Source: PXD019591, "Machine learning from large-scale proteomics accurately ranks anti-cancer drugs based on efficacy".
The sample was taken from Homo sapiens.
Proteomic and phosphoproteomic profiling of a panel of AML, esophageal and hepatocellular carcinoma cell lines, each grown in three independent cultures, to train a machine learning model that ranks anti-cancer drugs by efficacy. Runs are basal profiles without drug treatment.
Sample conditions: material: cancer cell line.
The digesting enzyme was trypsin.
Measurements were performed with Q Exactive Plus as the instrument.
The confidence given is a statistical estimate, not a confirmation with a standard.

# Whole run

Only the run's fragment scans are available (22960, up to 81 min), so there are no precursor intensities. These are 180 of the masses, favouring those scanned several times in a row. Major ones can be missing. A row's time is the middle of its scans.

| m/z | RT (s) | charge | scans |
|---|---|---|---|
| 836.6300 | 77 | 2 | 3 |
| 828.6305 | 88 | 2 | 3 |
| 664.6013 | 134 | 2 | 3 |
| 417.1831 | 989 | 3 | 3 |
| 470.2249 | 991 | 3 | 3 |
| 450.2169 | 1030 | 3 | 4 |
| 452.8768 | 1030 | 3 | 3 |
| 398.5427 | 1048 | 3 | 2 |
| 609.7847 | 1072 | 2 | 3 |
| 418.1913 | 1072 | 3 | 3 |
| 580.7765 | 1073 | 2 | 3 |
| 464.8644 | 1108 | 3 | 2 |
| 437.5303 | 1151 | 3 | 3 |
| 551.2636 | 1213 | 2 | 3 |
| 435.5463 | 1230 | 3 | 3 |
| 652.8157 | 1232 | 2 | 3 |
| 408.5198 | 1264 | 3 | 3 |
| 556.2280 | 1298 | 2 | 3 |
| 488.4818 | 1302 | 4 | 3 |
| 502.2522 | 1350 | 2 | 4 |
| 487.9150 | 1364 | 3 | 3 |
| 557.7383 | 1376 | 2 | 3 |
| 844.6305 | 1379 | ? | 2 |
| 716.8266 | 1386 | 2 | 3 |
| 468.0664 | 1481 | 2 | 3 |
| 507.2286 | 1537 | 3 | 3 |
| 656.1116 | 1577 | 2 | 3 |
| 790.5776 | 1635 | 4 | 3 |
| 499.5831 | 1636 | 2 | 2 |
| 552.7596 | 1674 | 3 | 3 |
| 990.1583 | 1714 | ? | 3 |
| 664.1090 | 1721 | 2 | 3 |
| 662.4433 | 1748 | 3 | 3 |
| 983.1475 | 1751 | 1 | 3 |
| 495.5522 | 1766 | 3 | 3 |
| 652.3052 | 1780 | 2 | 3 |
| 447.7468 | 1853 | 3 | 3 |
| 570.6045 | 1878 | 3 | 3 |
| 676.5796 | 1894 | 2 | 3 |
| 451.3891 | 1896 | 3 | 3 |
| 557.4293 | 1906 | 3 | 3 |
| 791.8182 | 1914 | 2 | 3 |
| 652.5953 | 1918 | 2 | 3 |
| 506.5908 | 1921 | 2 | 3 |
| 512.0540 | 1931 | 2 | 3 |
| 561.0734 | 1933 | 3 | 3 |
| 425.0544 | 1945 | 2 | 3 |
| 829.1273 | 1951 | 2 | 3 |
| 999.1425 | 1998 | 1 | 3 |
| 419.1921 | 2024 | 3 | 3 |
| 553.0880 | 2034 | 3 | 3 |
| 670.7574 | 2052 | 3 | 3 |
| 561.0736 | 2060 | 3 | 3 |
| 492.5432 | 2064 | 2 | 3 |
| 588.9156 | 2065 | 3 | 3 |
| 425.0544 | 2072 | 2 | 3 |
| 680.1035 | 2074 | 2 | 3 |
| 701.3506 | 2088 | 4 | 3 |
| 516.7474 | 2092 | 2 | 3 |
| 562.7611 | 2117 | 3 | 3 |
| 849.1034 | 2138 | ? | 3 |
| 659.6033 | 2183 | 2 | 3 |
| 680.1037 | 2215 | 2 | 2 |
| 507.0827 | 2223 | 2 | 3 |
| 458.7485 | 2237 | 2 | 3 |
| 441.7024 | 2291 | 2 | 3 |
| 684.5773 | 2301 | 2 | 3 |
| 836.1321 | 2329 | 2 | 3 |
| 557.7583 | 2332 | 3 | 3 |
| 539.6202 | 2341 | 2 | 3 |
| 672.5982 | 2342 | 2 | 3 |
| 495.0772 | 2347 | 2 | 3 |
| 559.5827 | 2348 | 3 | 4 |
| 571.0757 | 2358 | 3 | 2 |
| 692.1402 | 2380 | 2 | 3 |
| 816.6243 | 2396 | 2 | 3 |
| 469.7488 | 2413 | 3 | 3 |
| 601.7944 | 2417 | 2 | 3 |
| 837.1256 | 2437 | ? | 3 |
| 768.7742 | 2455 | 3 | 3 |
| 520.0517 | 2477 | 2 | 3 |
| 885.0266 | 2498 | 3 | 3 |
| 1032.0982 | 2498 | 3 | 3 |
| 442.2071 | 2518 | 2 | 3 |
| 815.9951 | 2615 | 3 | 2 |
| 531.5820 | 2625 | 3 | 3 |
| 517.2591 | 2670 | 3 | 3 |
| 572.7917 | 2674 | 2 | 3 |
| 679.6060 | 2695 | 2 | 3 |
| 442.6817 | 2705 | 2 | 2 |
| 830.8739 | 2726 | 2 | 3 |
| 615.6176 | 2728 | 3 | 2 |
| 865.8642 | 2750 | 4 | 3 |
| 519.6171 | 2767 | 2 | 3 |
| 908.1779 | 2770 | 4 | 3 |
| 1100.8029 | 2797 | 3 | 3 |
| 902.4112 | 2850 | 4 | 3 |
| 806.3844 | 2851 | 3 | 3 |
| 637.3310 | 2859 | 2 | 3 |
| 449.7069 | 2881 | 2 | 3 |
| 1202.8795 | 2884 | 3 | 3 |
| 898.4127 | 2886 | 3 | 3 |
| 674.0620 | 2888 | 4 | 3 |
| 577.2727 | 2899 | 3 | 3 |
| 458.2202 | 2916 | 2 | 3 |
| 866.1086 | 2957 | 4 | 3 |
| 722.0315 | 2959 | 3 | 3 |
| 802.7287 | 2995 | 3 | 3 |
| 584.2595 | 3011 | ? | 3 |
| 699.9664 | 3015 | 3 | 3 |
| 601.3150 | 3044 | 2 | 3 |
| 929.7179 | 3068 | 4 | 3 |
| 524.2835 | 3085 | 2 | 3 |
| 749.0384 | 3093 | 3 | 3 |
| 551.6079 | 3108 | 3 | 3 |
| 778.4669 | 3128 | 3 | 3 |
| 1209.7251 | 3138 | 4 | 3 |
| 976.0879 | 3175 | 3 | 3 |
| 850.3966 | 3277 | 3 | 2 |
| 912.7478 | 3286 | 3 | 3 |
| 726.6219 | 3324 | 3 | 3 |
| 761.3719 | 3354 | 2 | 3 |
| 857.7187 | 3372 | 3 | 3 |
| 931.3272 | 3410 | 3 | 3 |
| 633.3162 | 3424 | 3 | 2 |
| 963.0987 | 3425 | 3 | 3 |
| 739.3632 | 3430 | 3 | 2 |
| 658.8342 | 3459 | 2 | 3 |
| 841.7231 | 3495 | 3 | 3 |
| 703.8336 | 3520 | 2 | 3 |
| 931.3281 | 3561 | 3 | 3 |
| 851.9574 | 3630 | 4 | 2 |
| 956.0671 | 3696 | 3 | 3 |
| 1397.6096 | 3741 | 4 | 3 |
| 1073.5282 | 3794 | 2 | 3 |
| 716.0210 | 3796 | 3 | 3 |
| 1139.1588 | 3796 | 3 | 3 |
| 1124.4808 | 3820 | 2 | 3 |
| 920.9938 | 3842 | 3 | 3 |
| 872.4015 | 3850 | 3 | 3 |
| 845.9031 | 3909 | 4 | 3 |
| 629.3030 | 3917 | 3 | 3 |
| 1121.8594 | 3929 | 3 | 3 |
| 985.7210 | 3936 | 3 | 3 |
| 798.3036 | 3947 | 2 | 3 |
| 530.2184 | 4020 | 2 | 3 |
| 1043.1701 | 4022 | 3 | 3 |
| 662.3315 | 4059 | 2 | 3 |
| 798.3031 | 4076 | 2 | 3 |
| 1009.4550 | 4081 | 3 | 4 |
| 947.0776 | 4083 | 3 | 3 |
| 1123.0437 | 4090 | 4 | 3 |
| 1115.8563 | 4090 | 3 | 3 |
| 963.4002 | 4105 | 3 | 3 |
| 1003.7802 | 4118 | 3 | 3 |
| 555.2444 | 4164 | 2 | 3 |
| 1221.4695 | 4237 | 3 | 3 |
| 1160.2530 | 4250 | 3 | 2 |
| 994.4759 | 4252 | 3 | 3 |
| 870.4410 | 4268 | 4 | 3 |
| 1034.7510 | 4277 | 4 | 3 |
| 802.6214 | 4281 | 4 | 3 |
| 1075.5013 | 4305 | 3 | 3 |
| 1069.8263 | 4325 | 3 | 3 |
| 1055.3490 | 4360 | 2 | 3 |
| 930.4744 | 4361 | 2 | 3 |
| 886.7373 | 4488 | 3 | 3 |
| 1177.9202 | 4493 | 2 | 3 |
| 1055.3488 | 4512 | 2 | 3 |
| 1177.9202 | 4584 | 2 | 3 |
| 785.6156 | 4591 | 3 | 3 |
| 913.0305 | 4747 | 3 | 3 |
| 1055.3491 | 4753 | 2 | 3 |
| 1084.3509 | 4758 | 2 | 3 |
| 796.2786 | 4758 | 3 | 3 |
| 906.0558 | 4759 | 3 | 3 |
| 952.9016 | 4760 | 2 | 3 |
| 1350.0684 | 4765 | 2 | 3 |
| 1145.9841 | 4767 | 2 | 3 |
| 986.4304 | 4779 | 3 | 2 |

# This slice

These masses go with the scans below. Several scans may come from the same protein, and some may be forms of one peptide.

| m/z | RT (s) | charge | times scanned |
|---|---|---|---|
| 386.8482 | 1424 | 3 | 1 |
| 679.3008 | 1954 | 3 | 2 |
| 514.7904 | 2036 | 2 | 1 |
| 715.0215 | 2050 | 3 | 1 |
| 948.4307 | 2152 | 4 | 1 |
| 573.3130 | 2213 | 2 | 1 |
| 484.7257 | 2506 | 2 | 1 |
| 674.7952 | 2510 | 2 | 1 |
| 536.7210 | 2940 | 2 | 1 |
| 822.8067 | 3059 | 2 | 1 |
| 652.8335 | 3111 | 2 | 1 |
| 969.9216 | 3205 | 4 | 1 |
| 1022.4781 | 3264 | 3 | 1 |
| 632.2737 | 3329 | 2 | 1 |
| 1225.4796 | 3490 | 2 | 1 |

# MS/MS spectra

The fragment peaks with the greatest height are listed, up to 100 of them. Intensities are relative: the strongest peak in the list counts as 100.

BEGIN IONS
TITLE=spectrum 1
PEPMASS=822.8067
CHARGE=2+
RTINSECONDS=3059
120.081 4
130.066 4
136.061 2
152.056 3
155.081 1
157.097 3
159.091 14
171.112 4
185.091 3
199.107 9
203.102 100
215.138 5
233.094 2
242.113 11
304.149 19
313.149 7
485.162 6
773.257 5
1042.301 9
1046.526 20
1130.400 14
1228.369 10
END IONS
Peptide matches: {"KDDS(ph)DDDGGGWITPS": 0.90}
Source protein: RNA-binding protein NOB1 (NOB1, Q9ULX3)
Peak assignments: 159.091 is imm W, 171.112 is internal TP-CO, 185.091 is y(2)-H2O, 199.107 is internal TP, 203.102 is y(2), 215.138 is internal IT, 304.149 is y(3), 773.257 is b(7)-H3PO4, 1042.301 is b(10), 1130.400 is b(11)-H3PO4, 1228.369 is b(11)

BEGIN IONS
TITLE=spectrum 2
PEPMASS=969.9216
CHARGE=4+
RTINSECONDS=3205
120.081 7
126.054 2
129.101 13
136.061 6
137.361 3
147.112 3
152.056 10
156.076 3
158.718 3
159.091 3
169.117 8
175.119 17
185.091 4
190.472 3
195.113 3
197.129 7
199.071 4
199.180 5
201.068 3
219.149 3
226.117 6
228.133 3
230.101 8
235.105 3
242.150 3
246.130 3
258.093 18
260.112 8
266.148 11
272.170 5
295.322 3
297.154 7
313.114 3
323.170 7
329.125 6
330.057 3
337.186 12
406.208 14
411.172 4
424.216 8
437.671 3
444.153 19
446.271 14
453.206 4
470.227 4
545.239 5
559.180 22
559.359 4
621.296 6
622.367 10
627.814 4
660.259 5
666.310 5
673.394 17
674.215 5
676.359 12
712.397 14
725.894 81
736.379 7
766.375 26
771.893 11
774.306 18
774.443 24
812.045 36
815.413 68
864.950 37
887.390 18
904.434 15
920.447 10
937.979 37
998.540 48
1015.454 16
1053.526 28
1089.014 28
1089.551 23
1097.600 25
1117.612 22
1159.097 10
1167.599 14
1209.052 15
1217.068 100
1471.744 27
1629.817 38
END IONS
Peptide matches: {"KS(ph)MSEDGGLQESNPC(cam)ADDFVSASTADVSHTNLGTIR": 0.55, "KSMS(ph)EDGGLQESNPC(cam)ADDFVSASTADVSHTNLGTIR": 0.45}
Source protein: Late secretory pathway protein AVL9 homolog (AVL9, Q8NBF6)
Peak assignments for the first candidate: 120.081 is imm F, 175.119 is y(1), 228.133 is internal NL, 242.150 is internal LQ, 258.093 is internal PC(cam), 329.125 is internal PC(cam)A, 444.153 is internal PC(cam)AD, 446.271 is y(4), 545.239 is b(5)-H3PO4, 559.180 is internal PC(cam)ADD, 559.359 is y(5), 660.259 is b(6)-H3PO4, 673.394 is y(6), 736.379 is y(14)^2, 771.893 is y(15)^2, 774.306 is b(8)-H3PO4, 774.443 is y(7), 812.045 is y(23)^3, 815.413 is y(16)^2, 864.950 is y(17)^2, 887.390 is b(9)-H3PO4, 998.540 is y(9), 1015.454 is b(10)-H3PO4, 1053.526 is y(20)^2, 1089.014 is y(21)^2, 1097.600 is y(10), 1209.052 is y(23)-NH3^2, 1471.744 is y(14), 1629.817 is y(16)

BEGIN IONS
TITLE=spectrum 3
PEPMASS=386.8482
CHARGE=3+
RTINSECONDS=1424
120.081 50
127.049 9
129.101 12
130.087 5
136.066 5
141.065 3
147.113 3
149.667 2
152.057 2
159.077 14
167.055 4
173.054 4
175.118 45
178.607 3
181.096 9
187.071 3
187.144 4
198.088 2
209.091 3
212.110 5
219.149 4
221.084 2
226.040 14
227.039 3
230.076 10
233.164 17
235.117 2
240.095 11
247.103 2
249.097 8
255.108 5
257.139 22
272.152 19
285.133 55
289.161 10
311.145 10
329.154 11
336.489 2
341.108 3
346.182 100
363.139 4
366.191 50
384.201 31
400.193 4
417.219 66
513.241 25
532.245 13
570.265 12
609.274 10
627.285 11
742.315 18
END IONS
Peptide matches: {"HFVEGGDAGNR": 0.99}
Source protein: Large ribosomal subunit protein uL30 (RPL7, P18124)
Peak assignments: 120.081 is imm F, 159.077 is internal EG-CO, 173.054 is internal GD, 175.118 is y(1), 187.071 is internal EG, 230.076 is internal GGD, 257.139 is a(2), 285.133 is b(2), 289.161 is y(2), 329.154 is y(3)-NH3, 346.182 is y(3), 366.191 is b(3)-H2O, 384.201 is b(3), 400.193 is y(4)-NH3, 417.219 is y(4), 513.241 is b(4), 532.245 is y(5), 570.265 is b(5), 609.274 is b(6)-H2O, 627.285 is b(6), 742.315 is b(7)

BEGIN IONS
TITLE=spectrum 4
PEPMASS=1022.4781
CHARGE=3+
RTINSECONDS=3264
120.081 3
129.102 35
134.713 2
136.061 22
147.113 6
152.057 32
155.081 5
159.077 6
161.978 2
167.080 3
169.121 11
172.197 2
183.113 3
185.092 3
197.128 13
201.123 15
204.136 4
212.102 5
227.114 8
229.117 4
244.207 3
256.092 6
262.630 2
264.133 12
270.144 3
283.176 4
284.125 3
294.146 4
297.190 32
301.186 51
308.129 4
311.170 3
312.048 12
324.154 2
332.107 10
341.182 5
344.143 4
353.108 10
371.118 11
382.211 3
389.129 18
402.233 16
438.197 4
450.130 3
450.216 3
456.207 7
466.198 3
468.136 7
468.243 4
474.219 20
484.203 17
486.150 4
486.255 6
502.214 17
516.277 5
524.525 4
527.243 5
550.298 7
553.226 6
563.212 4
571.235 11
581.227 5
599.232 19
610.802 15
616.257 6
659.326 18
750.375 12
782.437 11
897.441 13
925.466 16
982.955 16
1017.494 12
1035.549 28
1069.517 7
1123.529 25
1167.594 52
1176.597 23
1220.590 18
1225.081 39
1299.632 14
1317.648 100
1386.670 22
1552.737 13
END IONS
Peptide matches: {"GTDDLNPVTSTPAKPSS(ph)PPPEFSFNTPGK": 0.90, "GTDDLNPVTSTPAKPS(ph)SPPPEFSFNTPGK": 0.05}
Source protein: Zinc transporter 6 (SLC30A6, Q6NXT4)
Peak assignments for the first candidate: 120.081 is imm F, 129.102 is y(1)-H2O, 147.113 is y(1), 155.081 is internal PG, 159.077 is b(2), 167.080 is internal PS-H2O, 183.113 is internal VT-H2O, 185.092 is internal PS, 197.128 is internal PV, 201.123 is internal VT, 204.136 is y(2), 212.102 is internal NP, 229.117 is internal DL, 256.092 is b(3)-H2O, 270.144 is internal TPA, 283.176 is y(3)-H2O, 297.190 is internal PAK, 301.186 is y(3), 311.170 is internal NPV, 324.154 is internal PPE, 332.107 is internal TDD, 344.143 is internal DDL, 371.118 is b(4)-H2O, 389.129 is b(4), 402.233 is y(4), 474.219 is a(5), 484.203 is b(5)-H2O, 486.255 is internal PVTST, 502.214 is b(5), 516.277 is y(5), 599.232 is b(6)-NH3, 610.802 is y(11)^2, 616.257 is b(6), 659.326 is y(12)^2, 750.375 is y(7), 897.441 is y(8), 982.955 is y(18)^2, 1123.529 is y(10), 1176.597 is y(23)-H3PO4^2, 1220.590 is y(11), 1299.632 is y(12)-H2O, 1317.648 is y(12), 1386.670 is y(13)-H3PO4

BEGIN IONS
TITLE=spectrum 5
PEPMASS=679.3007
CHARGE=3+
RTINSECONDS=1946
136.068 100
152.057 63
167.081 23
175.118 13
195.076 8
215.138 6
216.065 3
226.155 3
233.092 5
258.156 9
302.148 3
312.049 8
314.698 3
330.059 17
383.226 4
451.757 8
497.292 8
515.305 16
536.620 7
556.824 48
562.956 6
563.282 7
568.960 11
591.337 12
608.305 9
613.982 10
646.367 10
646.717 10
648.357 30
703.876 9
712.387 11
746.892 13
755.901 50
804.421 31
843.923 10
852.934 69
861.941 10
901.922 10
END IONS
Peptide matches: {"YS(ph)PSQNS(ph)PIHHIPSRR": 0.95}
Source protein: Bcl-2-associated transcription factor 1 (BCLAF1, Q9NYF8)
Peak assignments: 175.118 is y(1), 233.092 is b(2)-H3PO4, 258.156 is y(4)^2, 314.698 is y(5)^2, 383.226 is y(6)^2, 451.757 is y(7)^2, 497.292 is y(4)-H2O, 515.305 is y(4), 556.824 is y(9)^2, 591.337 is y(10)-H3PO4^2, 648.357 is y(11)-H3PO4^2, 712.387 is y(12)-H3PO4^2, 755.901 is y(13)-H3PO4^2, 804.421 is y(14)-H3PO4^2

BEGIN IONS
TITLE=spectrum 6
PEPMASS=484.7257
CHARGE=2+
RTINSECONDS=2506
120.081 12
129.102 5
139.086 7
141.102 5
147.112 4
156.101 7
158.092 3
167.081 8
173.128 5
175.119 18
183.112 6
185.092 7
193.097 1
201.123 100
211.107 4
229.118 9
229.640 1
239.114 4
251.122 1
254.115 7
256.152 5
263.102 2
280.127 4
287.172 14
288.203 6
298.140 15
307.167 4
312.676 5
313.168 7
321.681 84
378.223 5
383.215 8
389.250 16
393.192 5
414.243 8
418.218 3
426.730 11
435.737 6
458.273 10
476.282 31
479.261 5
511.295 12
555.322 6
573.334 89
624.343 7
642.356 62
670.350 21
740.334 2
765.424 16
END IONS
Peptide matches: {"DIS(ph)PSTLR": 0.99}
Source protein: Bcl-2-associated transcription factor 1 (BCLAF1, Q9NYF8)
Peak assignments: 158.092 is y(1)-NH3, 167.081 is internal PS-H2O, 175.119 is y(1), 185.092 is internal PS, 201.123 is a(2), 211.107 is b(2)-H2O, 229.118 is b(2), 229.640 is y(4)-H2O^2, 287.172 is y(5)^2, 288.203 is y(2), 298.140 is b(3)-H3PO4, 321.681 is y(6)-H3PO4^2, 378.223 is y(7)-H3PO4^2, 389.250 is y(3), 435.737 is p-H3PO4^2, 458.273 is y(4)-H2O, 476.282 is y(4), 555.322 is y(5)-H2O, 573.334 is y(5), 642.356 is y(6)-H3PO4, 740.334 is y(6)

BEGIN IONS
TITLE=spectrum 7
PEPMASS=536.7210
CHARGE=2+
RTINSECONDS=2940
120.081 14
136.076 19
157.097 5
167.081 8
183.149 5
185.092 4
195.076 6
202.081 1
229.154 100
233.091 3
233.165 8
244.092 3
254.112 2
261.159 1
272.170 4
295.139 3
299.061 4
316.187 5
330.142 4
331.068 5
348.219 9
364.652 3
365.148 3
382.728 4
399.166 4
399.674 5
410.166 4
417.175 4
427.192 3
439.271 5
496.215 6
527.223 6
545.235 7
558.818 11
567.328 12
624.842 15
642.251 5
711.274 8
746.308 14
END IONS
Peptide matches: {"YS(ph)PSQNSPI": 0.25, "another sequence or form": 0.75}
Source protein: Bcl-2-associated transcription factor 1 (BCLAF1, Q9NYF8), if the peptide is right
Peak assignments: 136.076 is imm Y, 157.097 is internal PS-CO, 167.081 is internal PS-H2O, 185.092 is internal PS, 202.081 is internal NS, 229.154 is y(2), 233.091 is b(2)-H3PO4, 316.187 is y(3), 330.142 is b(3)-H3PO4, 331.068 is b(2), 417.175 is b(4)-H3PO4, 427.192 is internal PSQN, 545.235 is b(5)-H3PO4, 746.308 is b(7)-H3PO4

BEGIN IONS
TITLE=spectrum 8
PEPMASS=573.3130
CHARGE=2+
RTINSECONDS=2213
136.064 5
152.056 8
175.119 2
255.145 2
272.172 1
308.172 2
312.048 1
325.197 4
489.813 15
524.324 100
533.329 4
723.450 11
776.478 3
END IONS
Peptide matches: {"S(ph)VRPGVVVPR": 0.90}
Source protein: Ankyrin repeat domain-containing protein 33B (ANKRD33B, A6NCL7)
Peak assignments: 175.119 is y(1), 255.145 is y(2)-NH3, 272.172 is y(2), 325.197 is b(3)-H3PO4, 489.813 is y(9)^2, 524.324 is p-H3PO4^2, 723.450 is y(7), 776.478 is b(8)-H3PO4

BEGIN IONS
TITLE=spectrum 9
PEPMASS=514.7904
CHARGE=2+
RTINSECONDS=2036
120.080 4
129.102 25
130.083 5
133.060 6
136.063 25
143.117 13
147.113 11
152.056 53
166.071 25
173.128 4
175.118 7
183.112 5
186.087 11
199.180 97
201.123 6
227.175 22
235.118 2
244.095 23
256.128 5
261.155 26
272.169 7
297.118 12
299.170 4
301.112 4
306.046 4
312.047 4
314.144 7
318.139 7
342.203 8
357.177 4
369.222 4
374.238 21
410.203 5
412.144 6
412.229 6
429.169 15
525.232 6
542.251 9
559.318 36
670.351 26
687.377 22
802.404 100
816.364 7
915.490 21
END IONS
Peptide matches: {"LLDQGQLNK": 0.99}
Source protein: Clathrin heavy chain 1 (CLTC, Q00610) (or a close relative)
Peak assignments: 129.102 is y(1)-H2O, 147.113 is y(1), 186.087 is internal QG, 199.180 is a(2), 227.175 is b(2), 261.155 is y(2), 299.170 is internal GQL, 301.112 is internal DQG, 314.144 is internal QGQ, 342.203 is b(3), 357.177 is internal LDQ, 374.238 is y(3), 429.169 is internal DQGQ, 559.318 is y(5), 670.351 is y(6)-NH3, 687.377 is y(6), 802.404 is y(7), 915.490 is y(8)

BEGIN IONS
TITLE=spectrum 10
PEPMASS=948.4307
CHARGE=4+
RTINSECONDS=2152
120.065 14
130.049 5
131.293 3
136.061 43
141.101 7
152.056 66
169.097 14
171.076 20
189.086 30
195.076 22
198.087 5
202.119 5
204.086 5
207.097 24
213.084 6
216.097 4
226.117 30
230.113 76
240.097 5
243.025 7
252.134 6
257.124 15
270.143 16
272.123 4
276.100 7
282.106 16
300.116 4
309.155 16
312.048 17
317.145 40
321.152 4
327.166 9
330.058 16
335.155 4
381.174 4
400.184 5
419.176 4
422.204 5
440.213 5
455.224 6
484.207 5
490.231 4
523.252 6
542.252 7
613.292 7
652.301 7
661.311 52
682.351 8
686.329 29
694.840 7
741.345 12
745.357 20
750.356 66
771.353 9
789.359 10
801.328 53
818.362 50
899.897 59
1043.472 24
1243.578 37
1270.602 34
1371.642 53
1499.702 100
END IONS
Peptide matches: {"TQSEESRPQSLQQPATSTTETPAS(ph)PAHTTPQTQST": 0.25, "TQSEESRPQSLQQPATSTTET(ph)PASPAHTTPQTQST": 0.20, "TQSEESRPQSLQQPATS(ph)TTETPASPAHTTPQTQST": 0.10, "TQSEESRPQSLQQPATSTTETPASPAHTT(ph)PQTQST": 0.10, "another sequence or form": 0.35}
Source protein: Cyclic AMP-dependent transcription factor ATF-2 (ATF2, P15336), if the peptide is right
Peak assignments for the first candidate: 120.065 is y(1), 141.101 is internal PA-CO, 169.097 is internal PA, 189.086 is y(2)-H2O, 198.087 is internal QS-H2O, 202.119 is a(2), 207.097 is y(2), 213.084 is b(2)-NH3, 216.097 is internal QS, 226.117 is internal PQ, 230.113 is b(2), 252.134 is internal PAT-H2O, 257.124 is internal QQ, 270.143 is internal PAT, 300.116 is b(3)-NH3, 309.155 is internal TPQ-H2O, 317.145 is b(3), 327.166 is internal TPQ, 335.155 is y(3), 419.176 is y(4)-NH3, 455.224 is internal PQTQ, 542.252 is internal PQTQS, 613.292 is b(11)-H2O^2, 661.311 is y(6), 682.351 is internal PQSLQQ, 686.329 is b(12)^2, 741.345 is b(13)-H2O^2, 750.356 is b(13)^2, 801.328 is b(7)-NH3, 818.362 is b(7), 1043.472 is b(9), 1243.578 is b(11), 1371.642 is b(12), 1499.702 is b(13)

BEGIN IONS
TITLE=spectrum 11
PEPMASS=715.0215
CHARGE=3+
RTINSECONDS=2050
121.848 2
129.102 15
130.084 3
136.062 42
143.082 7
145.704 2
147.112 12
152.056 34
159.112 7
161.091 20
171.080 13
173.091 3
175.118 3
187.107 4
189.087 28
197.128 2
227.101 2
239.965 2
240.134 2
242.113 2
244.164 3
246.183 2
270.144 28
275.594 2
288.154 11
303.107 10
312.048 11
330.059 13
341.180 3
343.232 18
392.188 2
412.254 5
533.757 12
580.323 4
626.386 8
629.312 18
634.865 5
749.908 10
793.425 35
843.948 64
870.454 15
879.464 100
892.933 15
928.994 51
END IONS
Peptide matches: {"TSVATSTEGKDKDVTLS(ph)PVK": 0.95, "TSVATSTEGKDKDVT(ph)LSPVK": 0.05}
Source protein: Biorientation of chromosomes in cell division protein 1-like 1 (BOD1L1, Q8NFC6)
Peak assignments for the first candidate: 129.102 is y(1)-H2O, 130.084 is y(1)-NH3, 147.112 is y(1), 159.112 is internal SV-CO, 161.091 is a(2), 173.091 is internal AT, 187.107 is internal SV, 189.087 is b(2), 197.128 is internal PV, 246.183 is y(2), 270.144 is b(3)-H2O, 288.154 is b(3), 341.180 is b(4)-H2O, 343.232 is y(3), 412.254 is y(4)-H3PO4, 626.386 is y(6)-H3PO4, 634.865 is y(12)-H3PO4^2, 749.908 is y(14)-H3PO4^2, 793.425 is y(15)-H3PO4^2, 843.948 is y(16)-H3PO4^2, 879.464 is y(17)-H3PO4^2, 892.933 is y(16)^2, 928.994 is y(18)-H3PO4^2

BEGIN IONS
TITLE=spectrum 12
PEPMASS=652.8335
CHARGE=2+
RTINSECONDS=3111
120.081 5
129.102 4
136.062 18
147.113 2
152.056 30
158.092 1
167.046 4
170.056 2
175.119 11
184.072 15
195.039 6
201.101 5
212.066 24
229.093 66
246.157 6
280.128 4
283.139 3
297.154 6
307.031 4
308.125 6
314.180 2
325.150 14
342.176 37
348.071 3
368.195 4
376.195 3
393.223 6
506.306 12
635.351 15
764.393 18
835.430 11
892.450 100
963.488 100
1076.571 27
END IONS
Peptide matches: {"NNLAGAEELFAR": 0.99}
Source protein: Clathrin heavy chain 1 (CLTC, Q00610)
Peak assignments: 120.081 is imm F, 158.092 is y(1)-NH3, 175.119 is y(1), 201.101 is a(2), 212.066 is b(2)-NH3, 229.093 is b(2), 246.157 is y(2), 314.180 is a(3), 325.150 is b(3)-NH3, 342.176 is b(3), 376.195 is y(3)-NH3, 393.223 is y(3), 506.306 is y(4), 635.351 is y(5), 764.393 is y(6), 835.430 is y(7), 892.450 is y(8), 963.488 is y(9), 1076.571 is y(10)

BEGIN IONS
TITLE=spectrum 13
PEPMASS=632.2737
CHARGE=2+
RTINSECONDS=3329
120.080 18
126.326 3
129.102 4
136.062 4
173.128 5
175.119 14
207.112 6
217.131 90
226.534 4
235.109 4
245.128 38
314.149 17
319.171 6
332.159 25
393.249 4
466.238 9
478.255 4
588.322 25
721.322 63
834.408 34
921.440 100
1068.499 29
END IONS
Peptide matches: {"PFSLGES(ph)FGSR": 0.98}
Source protein: ADP-ribosylation factor GTPase-activating protein 2 (ARFGAP2, Q8N6H7)
Peak assignments: 120.080 is imm F, 175.119 is y(1), 207.112 is internal FS-CO, 217.131 is a(2), 235.109 is internal FS, 245.128 is b(2), 314.149 is b(3)-H2O, 319.171 is y(3), 332.159 is b(3), 466.238 is y(4), 721.322 is y(7)-H3PO4, 834.408 is y(8)-H3PO4, 921.440 is y(9)-H3PO4, 1068.499 is y(10)-H3PO4

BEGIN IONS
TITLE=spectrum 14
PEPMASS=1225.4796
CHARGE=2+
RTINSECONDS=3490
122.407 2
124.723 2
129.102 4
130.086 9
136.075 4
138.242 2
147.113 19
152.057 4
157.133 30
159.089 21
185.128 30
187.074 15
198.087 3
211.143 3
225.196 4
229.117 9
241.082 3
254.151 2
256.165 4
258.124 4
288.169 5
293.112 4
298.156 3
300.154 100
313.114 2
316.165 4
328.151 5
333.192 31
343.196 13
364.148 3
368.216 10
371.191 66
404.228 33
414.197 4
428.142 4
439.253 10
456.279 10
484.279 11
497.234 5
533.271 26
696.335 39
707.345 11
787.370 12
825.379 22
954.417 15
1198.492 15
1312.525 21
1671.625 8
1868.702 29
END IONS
Peptide matches: {"ALDALNT(ph)DDENDEEEYEAWK": 0.99}
Source protein: Microfibrillar-associated protein 1 (MFAP1, P55081)
Peak assignments: 129.102 is y(1)-H2O, 130.086 is y(1)-NH3, 136.075 is imm Y, 147.113 is y(1), 157.133 is a(2), 159.089 is imm W, 185.128 is b(2), 229.117 is internal LD, 258.124 is internal AW, 293.112 is internal EY, 300.154 is b(3), 316.165 is y(2)-NH3, 333.192 is y(2), 343.196 is a(4), 364.148 is internal YEA, 371.191 is b(4), 404.228 is y(3), 414.197 is internal DALN, 456.279 is a(5), 484.279 is b(5), 533.271 is y(4), 696.335 is y(5), 825.379 is y(6), 954.417 is y(7), 1198.492 is y(9), 1312.525 is y(10), 1671.625 is y(13), 1868.702 is y(15)-H3PO4

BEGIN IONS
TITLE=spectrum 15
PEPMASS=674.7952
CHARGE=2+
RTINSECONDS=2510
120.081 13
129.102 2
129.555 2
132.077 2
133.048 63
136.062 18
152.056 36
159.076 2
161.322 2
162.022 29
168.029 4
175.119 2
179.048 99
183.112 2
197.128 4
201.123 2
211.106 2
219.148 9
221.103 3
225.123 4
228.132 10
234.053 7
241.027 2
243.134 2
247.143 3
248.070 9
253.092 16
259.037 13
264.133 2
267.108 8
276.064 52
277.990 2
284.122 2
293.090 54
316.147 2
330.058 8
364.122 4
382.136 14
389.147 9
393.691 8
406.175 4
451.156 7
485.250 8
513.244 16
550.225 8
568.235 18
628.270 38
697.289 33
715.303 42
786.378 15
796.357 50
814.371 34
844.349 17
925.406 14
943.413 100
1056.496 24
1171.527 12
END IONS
Peptide matches: {"VFEHDSVELNC(cam)": 0.99}
Source protein: S-formylglutathione hydrolase (ESD, P10768)
Peak assignments: 120.081 is imm F, 179.048 is y(1), 219.148 is a(2), 225.123 is internal EL-H2O, 228.132 is internal LN, 243.134 is internal EL, 247.143 is b(2), 253.092 is internal HD, 267.108 is internal EH, 276.064 is y(2)-NH3, 293.090 is y(2), 316.147 is internal SVE, 364.122 is internal EHD-H2O, 382.136 is internal EHD, 389.147 is y(3)-NH3, 406.175 is y(3), 485.250 is a(4), 513.244 is b(4), 628.270 is b(5), 697.289 is b(6)-H2O, 715.303 is b(6), 786.378 is a(7), 796.357 is b(7)-H2O, 814.371 is b(7), 925.406 is b(8)-H2O, 943.413 is b(8), 1056.496 is b(9)

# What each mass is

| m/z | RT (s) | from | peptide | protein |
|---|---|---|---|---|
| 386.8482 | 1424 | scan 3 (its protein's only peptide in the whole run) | HFVEGGDAGNR | RPL7 (rests on one peptide) |
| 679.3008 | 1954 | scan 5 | YS(ph)PSQNS(ph)PIHHIPSRR | BCLAF1 |
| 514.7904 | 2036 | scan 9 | LLDQGQLNK | CLTC (or a close relative) |
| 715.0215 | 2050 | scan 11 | TSVATSTEGKDKDVTLS(ph)PVK (site uncertain) | BOD1L1 |
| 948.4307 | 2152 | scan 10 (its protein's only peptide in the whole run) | TQSEESRPQSLQQPATSTTETPAS(ph)PAHTTPQTQST (only a guess) | ATF2, if the peptide is right (rests on one peptide) |
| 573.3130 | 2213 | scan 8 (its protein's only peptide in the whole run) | S(ph)VRPGVVVPR | ANKRD33B (rests on one peptide) |
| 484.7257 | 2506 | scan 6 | DIS(ph)PSTLR | BCLAF1 |
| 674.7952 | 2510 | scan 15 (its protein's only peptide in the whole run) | VFEHDSVELNC(cam) | ESD (rests on one peptide) |
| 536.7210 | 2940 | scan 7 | YS(ph)PSQNSPI (only a guess) | BCLAF1, if the peptide is right |
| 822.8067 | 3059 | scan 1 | KDDS(ph)DDDGGGWITPS | NOB1 |
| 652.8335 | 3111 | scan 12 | NNLAGAEELFAR | CLTC |
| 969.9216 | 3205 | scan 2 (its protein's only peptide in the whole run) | KS(ph)MSEDGGLQESNPC(cam)ADDFVSASTADVSHTNLGTIR (site uncertain) | AVL9 (rests on one peptide) |
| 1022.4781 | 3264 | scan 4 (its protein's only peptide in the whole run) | GTDDLNPVTSTPAKPSS(ph)PPPEFSFNTPGK (site uncertain) | SLC30A6 (rests on one peptide) |
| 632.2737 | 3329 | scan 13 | PFSLGES(ph)FGSR | ARFGAP2 |
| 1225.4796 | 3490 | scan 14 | ALDALNT(ph)DDENDEEEYEAWK | MFAP1 |

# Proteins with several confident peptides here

- Scans 5 and 6: 2 peptides of Bcl-2-associated transcription factor 1 (BCLAF1, Q9NYF8). These scans cover residues 284-299 and 656-663 of its 920 residues. Scan 7 may belong here too.
- Scans 9 and 12: 2 peptides of Clathrin heavy chain 1 (CLTC, Q00610). These scans cover residues 355-366 and 421-429 of its 1675 residues. 1 of the peptides could also come from a close relative.